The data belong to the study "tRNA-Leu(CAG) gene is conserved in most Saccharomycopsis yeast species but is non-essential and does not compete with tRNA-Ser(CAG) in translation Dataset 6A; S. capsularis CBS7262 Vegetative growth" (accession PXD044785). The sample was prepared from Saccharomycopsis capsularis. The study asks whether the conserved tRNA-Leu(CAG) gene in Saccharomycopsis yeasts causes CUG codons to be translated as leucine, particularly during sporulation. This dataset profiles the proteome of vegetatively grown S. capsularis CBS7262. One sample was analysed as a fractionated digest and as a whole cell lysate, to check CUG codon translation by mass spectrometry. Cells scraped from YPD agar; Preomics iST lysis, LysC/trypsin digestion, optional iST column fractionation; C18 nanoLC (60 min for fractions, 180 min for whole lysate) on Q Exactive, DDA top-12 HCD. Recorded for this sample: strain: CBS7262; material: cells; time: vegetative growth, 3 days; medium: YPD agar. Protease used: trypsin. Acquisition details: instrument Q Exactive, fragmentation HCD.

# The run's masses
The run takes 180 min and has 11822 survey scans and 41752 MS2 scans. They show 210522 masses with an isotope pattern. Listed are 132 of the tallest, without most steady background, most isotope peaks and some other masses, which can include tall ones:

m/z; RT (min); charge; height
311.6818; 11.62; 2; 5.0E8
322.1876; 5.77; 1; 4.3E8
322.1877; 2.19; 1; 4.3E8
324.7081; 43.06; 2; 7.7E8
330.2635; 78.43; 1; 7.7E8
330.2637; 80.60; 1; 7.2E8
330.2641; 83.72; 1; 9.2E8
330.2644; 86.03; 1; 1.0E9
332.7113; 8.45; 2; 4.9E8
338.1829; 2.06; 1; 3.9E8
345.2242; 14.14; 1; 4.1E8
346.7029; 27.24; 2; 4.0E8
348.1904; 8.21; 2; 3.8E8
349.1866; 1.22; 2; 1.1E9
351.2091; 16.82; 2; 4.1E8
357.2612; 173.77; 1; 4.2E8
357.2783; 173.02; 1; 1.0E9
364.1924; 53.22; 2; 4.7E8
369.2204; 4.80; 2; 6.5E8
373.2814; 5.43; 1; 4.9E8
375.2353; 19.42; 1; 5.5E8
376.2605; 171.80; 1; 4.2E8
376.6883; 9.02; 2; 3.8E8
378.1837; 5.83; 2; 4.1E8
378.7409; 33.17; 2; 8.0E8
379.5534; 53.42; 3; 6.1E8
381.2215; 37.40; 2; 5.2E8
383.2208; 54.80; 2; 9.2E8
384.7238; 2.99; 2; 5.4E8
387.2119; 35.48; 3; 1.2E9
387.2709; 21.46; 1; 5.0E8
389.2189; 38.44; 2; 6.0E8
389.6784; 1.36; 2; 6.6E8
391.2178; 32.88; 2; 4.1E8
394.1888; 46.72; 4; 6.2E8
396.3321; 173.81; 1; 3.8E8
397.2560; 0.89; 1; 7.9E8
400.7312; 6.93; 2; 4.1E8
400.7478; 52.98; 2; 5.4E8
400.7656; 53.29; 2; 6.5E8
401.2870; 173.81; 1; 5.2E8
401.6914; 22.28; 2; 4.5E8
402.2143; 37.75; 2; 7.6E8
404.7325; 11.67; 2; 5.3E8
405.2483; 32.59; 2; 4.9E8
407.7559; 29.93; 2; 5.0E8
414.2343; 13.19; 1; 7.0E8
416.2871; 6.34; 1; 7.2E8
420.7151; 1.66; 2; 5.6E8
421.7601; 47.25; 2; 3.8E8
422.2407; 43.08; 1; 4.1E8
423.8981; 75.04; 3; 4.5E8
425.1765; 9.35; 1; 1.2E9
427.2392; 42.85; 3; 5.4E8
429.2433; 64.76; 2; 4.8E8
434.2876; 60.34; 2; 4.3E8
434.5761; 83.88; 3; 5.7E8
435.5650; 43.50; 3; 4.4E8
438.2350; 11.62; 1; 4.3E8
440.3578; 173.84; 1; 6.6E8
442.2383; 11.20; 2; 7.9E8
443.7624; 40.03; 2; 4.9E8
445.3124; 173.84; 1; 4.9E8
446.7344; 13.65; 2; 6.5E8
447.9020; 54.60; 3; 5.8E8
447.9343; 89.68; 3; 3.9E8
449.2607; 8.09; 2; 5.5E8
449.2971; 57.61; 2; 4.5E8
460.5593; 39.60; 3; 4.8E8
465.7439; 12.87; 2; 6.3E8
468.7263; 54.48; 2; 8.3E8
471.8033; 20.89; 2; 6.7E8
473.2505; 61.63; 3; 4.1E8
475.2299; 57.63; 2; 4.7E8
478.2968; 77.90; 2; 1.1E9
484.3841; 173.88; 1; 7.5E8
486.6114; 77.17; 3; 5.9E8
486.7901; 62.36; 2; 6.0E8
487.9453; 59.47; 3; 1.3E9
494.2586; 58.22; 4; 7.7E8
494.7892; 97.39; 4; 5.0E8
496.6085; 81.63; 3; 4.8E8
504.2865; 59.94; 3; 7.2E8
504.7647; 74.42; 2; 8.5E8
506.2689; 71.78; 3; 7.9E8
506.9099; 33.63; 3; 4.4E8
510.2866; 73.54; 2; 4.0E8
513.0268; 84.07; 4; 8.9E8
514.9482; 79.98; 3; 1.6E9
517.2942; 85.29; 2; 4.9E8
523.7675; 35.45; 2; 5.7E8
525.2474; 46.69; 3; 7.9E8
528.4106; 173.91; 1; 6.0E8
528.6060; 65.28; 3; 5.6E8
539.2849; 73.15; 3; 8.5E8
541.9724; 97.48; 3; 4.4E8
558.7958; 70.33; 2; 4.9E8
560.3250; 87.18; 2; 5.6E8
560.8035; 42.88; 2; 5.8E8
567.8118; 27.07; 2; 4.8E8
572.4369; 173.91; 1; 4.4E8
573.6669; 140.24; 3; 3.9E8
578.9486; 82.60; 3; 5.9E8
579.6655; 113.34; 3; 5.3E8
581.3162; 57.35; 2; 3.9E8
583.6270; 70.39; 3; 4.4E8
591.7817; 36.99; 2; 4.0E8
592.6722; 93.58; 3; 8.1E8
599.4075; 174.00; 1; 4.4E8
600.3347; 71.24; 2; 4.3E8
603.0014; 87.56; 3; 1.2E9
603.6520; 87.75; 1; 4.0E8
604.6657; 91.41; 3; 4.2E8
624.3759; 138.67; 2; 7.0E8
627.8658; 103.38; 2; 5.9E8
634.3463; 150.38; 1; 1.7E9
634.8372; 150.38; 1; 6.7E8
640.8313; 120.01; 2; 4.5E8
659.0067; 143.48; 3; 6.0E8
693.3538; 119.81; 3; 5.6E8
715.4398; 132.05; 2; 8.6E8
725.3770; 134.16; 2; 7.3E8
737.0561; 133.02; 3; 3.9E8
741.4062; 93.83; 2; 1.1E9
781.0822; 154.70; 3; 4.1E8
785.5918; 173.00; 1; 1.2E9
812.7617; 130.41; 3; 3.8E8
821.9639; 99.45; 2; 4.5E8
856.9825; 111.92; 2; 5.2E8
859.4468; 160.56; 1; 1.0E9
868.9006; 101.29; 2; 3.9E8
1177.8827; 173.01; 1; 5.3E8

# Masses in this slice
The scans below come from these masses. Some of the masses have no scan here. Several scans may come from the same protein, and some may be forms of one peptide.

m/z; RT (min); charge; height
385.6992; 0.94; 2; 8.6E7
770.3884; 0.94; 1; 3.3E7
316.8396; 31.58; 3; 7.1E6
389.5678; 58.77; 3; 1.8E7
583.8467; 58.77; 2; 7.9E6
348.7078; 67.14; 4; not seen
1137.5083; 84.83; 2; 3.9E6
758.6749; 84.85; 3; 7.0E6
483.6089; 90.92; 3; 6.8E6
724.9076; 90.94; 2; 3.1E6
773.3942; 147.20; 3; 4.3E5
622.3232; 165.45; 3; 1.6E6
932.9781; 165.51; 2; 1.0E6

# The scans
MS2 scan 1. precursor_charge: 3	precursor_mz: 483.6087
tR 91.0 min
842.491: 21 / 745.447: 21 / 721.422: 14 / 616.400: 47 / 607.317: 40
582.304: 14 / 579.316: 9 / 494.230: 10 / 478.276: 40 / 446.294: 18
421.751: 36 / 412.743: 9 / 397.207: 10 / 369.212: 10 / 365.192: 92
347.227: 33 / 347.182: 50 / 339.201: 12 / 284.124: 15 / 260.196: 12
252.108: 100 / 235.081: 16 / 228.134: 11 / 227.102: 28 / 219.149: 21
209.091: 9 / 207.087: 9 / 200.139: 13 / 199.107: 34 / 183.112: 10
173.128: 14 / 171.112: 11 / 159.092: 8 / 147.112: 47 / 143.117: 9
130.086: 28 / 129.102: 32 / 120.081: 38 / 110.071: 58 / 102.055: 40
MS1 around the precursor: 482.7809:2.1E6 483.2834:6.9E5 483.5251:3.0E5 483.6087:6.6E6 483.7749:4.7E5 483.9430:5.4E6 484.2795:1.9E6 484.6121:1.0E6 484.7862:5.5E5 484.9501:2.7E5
Annotation:
102.06 → immonium E
110.07 → immonium H
129.10 → y1-H2O
130.09 → y1-NH3
143.12 → int GL-CO
147.11 → y1
171.11 → int GL
199.11 → int EP-CO
200.14 → int NI-CO
209.09 → int EP-H2O
227.10 → int EP
228.13 → int NI
235.08 → b2-NH3
252.11 → b2
260.20 → y2
284.12 → int PEG
347.18 → b3-H2O
347.23 → y3
365.19 → b3
397.21 → int PEGL
412.74 → y8-H2O^2+
421.75 → y8^2+
446.29 → y4
478.28 → b4
607.32 → b5
616.40 → y6
745.45 → y7
842.49 → y8
Call: HNILEPEGLVSIK
Confidence: 0.99
Protein: Acetyl-CoA carboxylase (DASC09_011690, A0AAV5QGQ6, Saccharomycopsis crataegensis)

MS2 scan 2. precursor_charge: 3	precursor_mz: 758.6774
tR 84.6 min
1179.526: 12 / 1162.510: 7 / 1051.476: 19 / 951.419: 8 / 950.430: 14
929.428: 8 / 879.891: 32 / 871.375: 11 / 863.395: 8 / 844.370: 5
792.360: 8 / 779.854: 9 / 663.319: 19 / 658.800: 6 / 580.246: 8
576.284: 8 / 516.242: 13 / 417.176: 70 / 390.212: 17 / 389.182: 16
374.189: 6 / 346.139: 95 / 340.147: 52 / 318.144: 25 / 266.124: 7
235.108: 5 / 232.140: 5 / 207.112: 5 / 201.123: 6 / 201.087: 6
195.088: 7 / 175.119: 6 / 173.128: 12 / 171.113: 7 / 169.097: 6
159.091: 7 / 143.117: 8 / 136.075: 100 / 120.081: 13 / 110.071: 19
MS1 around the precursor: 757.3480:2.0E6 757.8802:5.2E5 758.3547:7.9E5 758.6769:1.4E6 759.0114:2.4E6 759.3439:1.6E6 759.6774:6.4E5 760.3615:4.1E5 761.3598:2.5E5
Annotation:
110.07 → immonium H
136.08 → immonium Y
143.12 → int AV-CO
159.09 → immonium W
171.11 → int AV
175.12 → y1
195.09 → int GH
201.09 → int AE
207.11 → int AY-CO
232.14 → y2
235.11 → int AY
266.12 → int HQ
318.14 → a3
346.14 → b3
389.18 → a4
390.21 → y4
417.18 → b4
516.24 → b5
576.28 → y5
658.80 → y12^2+
663.32 → y6
779.85 → y15^2+
792.36 → y7
844.37 → y16^2+
863.40 → y8
871.38 → y17-NH3^2+
879.89 → y17^2+
929.43 → y18^2+
950.43 → y9
1051.48 → y10
1162.51 → y11-NH3
1179.53 → y11
Call: [Gln->pyro-Glu]-QAYAVAENAGHQTSAESWGTGR
Confidence: 0.99
Protein: L2 (DASC09_023710, A0AAV5QK44, Saccharomycopsis crataegensis)

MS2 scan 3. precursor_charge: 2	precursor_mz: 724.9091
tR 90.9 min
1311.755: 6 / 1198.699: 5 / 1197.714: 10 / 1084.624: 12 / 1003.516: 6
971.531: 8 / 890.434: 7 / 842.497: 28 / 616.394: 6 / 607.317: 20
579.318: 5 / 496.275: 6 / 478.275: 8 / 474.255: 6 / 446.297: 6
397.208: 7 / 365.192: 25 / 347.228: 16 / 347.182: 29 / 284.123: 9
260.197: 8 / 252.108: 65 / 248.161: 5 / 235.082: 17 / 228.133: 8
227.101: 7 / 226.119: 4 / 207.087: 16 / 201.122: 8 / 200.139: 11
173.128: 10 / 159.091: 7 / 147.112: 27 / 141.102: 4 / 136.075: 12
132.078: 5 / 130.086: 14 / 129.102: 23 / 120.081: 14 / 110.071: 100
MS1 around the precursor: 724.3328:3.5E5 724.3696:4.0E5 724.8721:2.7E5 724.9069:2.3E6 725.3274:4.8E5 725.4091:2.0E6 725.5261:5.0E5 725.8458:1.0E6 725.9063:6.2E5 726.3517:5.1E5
The same neutral mass as scan 1, at another charge and at about the same time. The peaks in common include that scan's b4, b5, y1, y2, y3, y4, y6 and y8.
Annotation:
110.07 → immonium H
129.10 → y1-H2O
130.09 → y1-NH3
147.11 → y1
173.13 → int SI-CO
200.14 → int NI-CO
201.12 → int SI
227.10 → int EP
228.13 → int NI
235.08 → b2-NH3
252.11 → b2
260.20 → y2
284.12 → int PEG
347.18 → b3-H2O
347.23 → y3
365.19 → b3
397.21 → int PEGL
446.30 → y4
478.28 → b4
496.28 → int PEGLV
607.32 → b5
616.39 → y6
842.50 → y8
890.43 → b8
971.53 → y9
1003.52 → b9
1084.62 → y10
1197.71 → y11
1311.76 → y12
Call: HNILEPEGLVSIK
Confidence: 0.99
Protein: Acetyl-CoA carboxylase (DASC09_011690, A0AAV5QGQ6, Saccharomycopsis crataegensis)

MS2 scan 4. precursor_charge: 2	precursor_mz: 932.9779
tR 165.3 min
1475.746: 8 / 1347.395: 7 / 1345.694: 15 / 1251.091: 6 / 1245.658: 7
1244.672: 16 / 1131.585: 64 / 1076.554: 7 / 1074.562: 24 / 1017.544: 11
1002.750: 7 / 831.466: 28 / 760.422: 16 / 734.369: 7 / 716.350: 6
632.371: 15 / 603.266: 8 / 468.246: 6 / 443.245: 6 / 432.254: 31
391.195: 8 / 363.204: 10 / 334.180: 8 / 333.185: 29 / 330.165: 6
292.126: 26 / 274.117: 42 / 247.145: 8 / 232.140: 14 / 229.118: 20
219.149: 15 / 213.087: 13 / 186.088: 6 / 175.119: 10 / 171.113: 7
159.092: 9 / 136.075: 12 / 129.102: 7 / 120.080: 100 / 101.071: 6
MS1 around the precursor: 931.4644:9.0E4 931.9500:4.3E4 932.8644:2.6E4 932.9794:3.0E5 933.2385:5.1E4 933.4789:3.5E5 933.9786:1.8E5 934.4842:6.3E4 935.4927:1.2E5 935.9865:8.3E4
Annotation:
101.07 → immonium Q
120.08 → immonium F
159.09 → immonium W
171.11 → int LG
175.12 → y1
219.15 → int FV-CO
229.12 → int VE
232.14 → y2
247.15 → int FV
274.12 → b3-H2O
292.13 → b3
330.17 → int VET
333.19 → y3
363.20 → a4
391.20 → b4
432.25 → y4
443.25 → int VETL
603.27 → b6-H2O
632.37 → y6
716.35 → b7-H2O
734.37 → b7
760.42 → y7
831.47 → y8
1017.54 → y9
1074.56 → y10
1131.59 → y11
1244.67 → y12
Call: GSFVETLGGWAQTVVTGR
Confidence: 0.99
Protein: Acetyl-CoA carboxylase (DASC09_011690, A0AAV5QGQ6, Saccharomycopsis crataegensis)

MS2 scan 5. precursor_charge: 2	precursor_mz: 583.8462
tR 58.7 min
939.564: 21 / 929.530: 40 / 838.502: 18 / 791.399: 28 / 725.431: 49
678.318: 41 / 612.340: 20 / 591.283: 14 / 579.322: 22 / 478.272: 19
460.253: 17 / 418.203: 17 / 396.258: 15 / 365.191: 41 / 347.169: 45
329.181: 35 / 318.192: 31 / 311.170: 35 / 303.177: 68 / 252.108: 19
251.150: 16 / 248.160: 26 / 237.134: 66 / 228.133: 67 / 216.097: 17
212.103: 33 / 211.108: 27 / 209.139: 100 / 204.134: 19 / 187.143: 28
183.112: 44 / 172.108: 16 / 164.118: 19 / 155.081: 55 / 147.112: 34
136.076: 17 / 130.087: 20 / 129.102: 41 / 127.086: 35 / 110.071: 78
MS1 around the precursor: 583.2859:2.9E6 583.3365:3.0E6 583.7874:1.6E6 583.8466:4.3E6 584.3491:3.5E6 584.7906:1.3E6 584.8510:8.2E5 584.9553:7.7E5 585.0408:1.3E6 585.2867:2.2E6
Annotation:
110.07 → immonium H
129.10 → y1-H2O
130.09 → y1-NH3
147.11 → y1
211.11 → b2-NH3
228.13 → b2
248.16 → y2
311.17 → b3-H2O
329.18 → b3
365.19 → int LNH
478.27 → int ILNH
612.34 → y5
725.43 → y6
838.50 → y7
939.56 → y8
Call: LNTILNHITK
Confidence: 0.99
Protein: Protein transporter (DASC09_045680, A0AAV5QSX2, Saccharomycopsis crataegensis)

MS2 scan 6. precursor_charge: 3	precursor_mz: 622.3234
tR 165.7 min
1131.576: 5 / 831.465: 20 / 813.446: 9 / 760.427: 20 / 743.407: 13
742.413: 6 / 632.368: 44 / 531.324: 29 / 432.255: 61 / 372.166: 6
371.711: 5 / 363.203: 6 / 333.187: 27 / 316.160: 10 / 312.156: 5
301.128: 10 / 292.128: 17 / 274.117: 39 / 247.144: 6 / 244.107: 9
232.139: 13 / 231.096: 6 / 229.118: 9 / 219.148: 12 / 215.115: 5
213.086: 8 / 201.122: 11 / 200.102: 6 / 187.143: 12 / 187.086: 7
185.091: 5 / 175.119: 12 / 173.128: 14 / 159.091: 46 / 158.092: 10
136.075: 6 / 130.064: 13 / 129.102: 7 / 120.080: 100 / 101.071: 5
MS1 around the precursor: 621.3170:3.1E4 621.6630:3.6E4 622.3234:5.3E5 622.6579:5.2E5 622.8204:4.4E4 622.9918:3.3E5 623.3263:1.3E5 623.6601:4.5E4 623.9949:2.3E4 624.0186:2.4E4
Same neutral mass as scan 4, in a different charge state and at about the same time. Recurring here: that scan's y1, y2, y3, y4, y6, y7, y8 and y11.
Annotation:
101.07 → immonium Q
120.08 → immonium F
158.09 → y1-NH3
159.09 → immonium W
173.13 → int TV-CO
175.12 → y1
200.10 → int AQ
201.12 → int TV
213.09 → int ET-H2O
215.12 → y2-NH3
219.15 → int FV-CO
229.12 → int VE
231.10 → int ET
232.14 → y2
244.11 → int GW
247.14 → int FV
274.12 → b3-H2O
292.13 → b3
301.13 → int GGW
316.16 → y3-NH3
333.19 → y3
371.71 → y7-H2O^2+
372.17 → int GGWA
432.26 → y4
531.32 → y5
632.37 → y6
742.41 → y7-H2O
743.41 → y7-NH3
760.43 → y7
831.47 → y8
1131.58 → y11
Call: GSFVETLGGWAQTVVTGR
Confidence: 0.99
Protein: Acetyl-CoA carboxylase (DASC09_011690, A0AAV5QGQ6, Saccharomycopsis crataegensis)

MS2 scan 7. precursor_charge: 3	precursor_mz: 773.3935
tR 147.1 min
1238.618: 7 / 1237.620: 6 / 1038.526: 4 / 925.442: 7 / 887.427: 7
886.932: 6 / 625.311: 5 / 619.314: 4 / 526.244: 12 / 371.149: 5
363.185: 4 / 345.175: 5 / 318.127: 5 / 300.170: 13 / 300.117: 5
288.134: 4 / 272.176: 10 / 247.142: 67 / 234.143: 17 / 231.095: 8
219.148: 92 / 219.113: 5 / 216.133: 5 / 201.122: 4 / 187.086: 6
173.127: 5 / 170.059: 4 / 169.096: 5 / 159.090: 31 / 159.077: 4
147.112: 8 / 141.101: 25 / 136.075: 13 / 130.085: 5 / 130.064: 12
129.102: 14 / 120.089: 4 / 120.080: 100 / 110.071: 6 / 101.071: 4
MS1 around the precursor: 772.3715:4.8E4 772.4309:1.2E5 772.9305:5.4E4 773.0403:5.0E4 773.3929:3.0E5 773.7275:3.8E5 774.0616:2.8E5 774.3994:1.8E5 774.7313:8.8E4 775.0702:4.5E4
Annotation:
101.07 → immonium Q
120.08 → immonium F
129.10 → y1-H2O
130.09 → y1-NH3
136.08 → immonium Y
147.11 → y1
159.09 → immonium W
216.13 → y2-H2O
219.11 → int AF
219.15 → a2
231.10 → int TE
234.14 → y2
247.14 → b2
272.18 → int IW-CO
288.13 → int WT
300.12 → int TES-H2O
300.17 → int IW
318.13 → int TES
345.18 → y3-H2O
363.19 → y3
526.24 → y4
619.31 → y10^2+
625.31 → y5
886.93 → y15^2+
887.43 → y15^2+ isotope
925.44 → y7
1038.53 → y8
1237.62 → y10
1238.62 → y10 isotope
Call: FVIWTESAFAQLDK[Carbamidomethyl]VYESK
Confidence: 0.70
Protein: L2 (DASC09_023710, A0AAV5QK44, Saccharomycopsis crataegensis), if the peptide is right

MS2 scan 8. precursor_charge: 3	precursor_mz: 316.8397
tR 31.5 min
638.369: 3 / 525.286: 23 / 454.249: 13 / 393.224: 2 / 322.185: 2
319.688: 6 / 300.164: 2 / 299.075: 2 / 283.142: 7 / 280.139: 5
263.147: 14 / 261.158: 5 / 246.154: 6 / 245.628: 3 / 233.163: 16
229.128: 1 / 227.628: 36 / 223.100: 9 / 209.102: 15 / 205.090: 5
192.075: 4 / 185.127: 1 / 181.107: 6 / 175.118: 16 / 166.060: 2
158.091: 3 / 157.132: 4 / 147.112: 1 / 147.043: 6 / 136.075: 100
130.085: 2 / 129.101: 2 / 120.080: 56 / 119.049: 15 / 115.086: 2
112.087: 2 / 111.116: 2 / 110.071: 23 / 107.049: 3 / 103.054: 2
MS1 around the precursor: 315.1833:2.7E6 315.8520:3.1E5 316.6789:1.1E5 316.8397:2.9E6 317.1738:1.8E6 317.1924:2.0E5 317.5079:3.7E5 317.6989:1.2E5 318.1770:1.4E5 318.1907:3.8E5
Annotation:
110.07 → immonium H
112.09 → immonium R-NH3
120.08 → immonium F
136.08 → immonium Y
157.13 → int LA-CO
158.09 → y1-NH3
175.12 → y1
181.11 → int AH-CO
185.13 → int LA
209.10 → int AH
227.63 → y4^2+
229.13 → y2-NH3
233.16 → int FL-CO
246.15 → y2
261.16 → int FL
263.15 → y5^2+
280.14 → int AHA
283.14 → a2
300.16 → y3-NH3
319.69 → y6^2+
322.19 → int LAH
393.22 → y7^2+
454.25 → y4
525.29 → y5
638.37 → y6
Call: YFLAHAAR
Confidence: 0.99
Protein: Zuotin (DASC09_007450, A0AAV5QG43, Saccharomycopsis crataegensis)

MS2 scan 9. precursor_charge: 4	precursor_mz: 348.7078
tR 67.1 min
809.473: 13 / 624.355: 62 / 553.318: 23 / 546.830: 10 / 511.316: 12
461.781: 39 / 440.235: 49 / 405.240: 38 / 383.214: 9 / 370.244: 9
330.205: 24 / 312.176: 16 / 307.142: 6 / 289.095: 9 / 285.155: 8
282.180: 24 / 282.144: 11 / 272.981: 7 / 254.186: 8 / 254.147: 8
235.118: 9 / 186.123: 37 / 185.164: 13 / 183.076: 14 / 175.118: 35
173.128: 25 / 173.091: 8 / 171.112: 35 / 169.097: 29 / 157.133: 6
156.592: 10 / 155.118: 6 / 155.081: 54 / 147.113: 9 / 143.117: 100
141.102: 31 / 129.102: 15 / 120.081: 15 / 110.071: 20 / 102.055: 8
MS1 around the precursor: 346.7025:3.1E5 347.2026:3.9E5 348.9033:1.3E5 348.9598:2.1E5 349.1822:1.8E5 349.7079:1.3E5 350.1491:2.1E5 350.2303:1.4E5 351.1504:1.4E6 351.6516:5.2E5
Annotation:
102.06 → a1
110.07 → immonium H
143.12 → int AV-CO
156.59 → y2^2+
171.11 → int AV
173.09 → a2
175.12 → y1
183.08 → b2-H2O
282.14 → b3-H2O
312.18 → y2
370.24 → int LK[Carbamidomethyl]A
383.21 → y3
405.24 → y7^2+
440.24 → y4
461.78 → y8^2+
511.32 → y9^2+
546.83 → y10^2+
553.32 → y5
624.36 → y6
809.47 → y7
Call: EAVAVLK[Carbamidomethyl]AIGAHR
Confidence: 0.90
Protein: L2 (DASC09_023710, A0AAV5QK44, Saccharomycopsis crataegensis)

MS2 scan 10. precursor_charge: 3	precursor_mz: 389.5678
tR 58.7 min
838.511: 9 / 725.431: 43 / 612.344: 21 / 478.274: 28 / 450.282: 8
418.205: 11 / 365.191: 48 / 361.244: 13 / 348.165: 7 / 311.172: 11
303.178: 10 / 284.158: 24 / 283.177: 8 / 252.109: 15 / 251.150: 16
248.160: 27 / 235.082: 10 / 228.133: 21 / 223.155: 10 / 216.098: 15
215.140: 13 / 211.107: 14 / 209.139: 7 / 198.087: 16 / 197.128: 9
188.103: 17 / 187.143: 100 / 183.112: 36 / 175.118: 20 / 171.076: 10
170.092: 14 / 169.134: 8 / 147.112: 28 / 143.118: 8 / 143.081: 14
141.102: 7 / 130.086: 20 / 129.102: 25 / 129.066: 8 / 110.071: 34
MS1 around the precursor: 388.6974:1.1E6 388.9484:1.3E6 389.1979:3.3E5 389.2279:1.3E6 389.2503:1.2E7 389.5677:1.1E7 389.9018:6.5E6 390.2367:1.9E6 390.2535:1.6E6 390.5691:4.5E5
The same neutral mass as scan 5, in a different charge state and at about the same time. The peaks in common include that scan's b2, y1, y2, y5, y6 and y7.
Annotation:
110.07 → immonium H
129.10 → y1-H2O
130.09 → y1-NH3
147.11 → y1
211.11 → b2-NH3
228.13 → b2
248.16 → y2
311.17 → b3-H2O
361.24 → y3
365.19 → int LNH
478.27 → int ILNH
612.34 → y5
725.43 → y6
838.51 → y7
Call: LNTILNHITK
Confidence: 0.99
Protein: Protein transporter (DASC09_045680, A0AAV5QSX2, Saccharomycopsis crataegensis)

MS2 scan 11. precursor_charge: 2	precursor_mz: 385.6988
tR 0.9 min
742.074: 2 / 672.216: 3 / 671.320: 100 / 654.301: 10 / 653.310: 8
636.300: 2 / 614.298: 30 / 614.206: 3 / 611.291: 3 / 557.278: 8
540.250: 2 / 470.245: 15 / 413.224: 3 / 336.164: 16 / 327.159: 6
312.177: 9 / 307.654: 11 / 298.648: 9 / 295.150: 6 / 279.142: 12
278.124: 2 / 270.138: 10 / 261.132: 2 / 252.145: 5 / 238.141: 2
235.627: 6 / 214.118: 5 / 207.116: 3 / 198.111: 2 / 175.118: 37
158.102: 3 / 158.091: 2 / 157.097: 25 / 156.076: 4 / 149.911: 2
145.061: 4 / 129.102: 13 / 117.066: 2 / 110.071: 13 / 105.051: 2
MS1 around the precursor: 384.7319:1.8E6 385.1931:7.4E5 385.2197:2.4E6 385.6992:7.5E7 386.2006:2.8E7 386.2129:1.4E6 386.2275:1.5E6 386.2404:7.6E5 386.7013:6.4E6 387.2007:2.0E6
Annotation:
110.07 → immonium H
117.07 → int GS-CO
129.10 → a2
145.06 → int GS
157.10 → b2
158.09 → y1-NH3
175.12 → y1
214.12 → b3
235.63 → y4^2+
270.14 → y5-H2O^2+
279.14 → y5^2+
295.15 → y2-NH3
307.65 → y6^2+
312.18 → y2
327.16 → y7-H2O^2+
336.16 → y7^2+
413.22 → y3
470.25 → y4
540.25 → y5-NH3
557.28 → y5
614.30 → y6
653.31 → y7-H2O
671.32 → y7
Call: VGGSGTHR
Confidence: 0.99
Protein: L2 (DASC09_023710, A0AAV5QK44, Saccharomycopsis crataegensis)

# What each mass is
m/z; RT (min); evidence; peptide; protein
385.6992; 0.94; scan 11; VGGSGTHR; L2 (A0AAV5QK44)
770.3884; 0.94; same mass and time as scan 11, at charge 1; VGGSGTHR; L2 (A0AAV5QK44)
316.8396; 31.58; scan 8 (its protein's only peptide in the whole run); YFLAHAAR; Zuotin (A0AAV5QG43) (rests on one peptide)
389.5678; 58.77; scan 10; LNTILNHITK; Protein transporter (A0AAV5QSX2)
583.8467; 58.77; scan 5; LNTILNHITK; Protein transporter (A0AAV5QSX2)
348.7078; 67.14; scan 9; EAVAVLK[Carbamidomethyl]AIGAHR; L2 (A0AAV5QK44)
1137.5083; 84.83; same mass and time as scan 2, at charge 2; [Gln->pyro-Glu]-QAYAVAENAGHQTSAESWGTGR; L2 (A0AAV5QK44)
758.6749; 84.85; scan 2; [Gln->pyro-Glu]-QAYAVAENAGHQTSAESWGTGR; L2 (A0AAV5QK44)
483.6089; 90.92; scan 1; HNILEPEGLVSIK; Acetyl-CoA carboxylase (A0AAV5QGQ6)
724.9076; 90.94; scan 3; HNILEPEGLVSIK; Acetyl-CoA carboxylase (A0AAV5QGQ6)
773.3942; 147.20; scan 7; FVIWTESAFAQLDK[Carbamidomethyl]VYESK (uncertain); L2 (A0AAV5QK44), if the peptide is right
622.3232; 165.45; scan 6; GSFVETLGGWAQTVVTGR; Acetyl-CoA carboxylase (A0AAV5QGQ6)
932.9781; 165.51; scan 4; GSFVETLGGWAQTVVTGR; Acetyl-CoA carboxylase (A0AAV5QGQ6)

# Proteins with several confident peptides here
- Scans 1, 3, 4 and 6: 2 peptides of Acetyl-CoA carboxylase (DASC09_011690, A0AAV5QGQ6, Saccharomycopsis crataegensis). These scans cover residues 1858-1875 and 2016-2028 of its 2227 residues.
- Scans 2, 9 and 11: 3 peptides of L2 (DASC09_023710, A0AAV5QK44, Saccharomycopsis crataegensis). These scans cover residues 49-70, 78-85 and 165-177 of its 332 residues. Scan 7 may belong here too.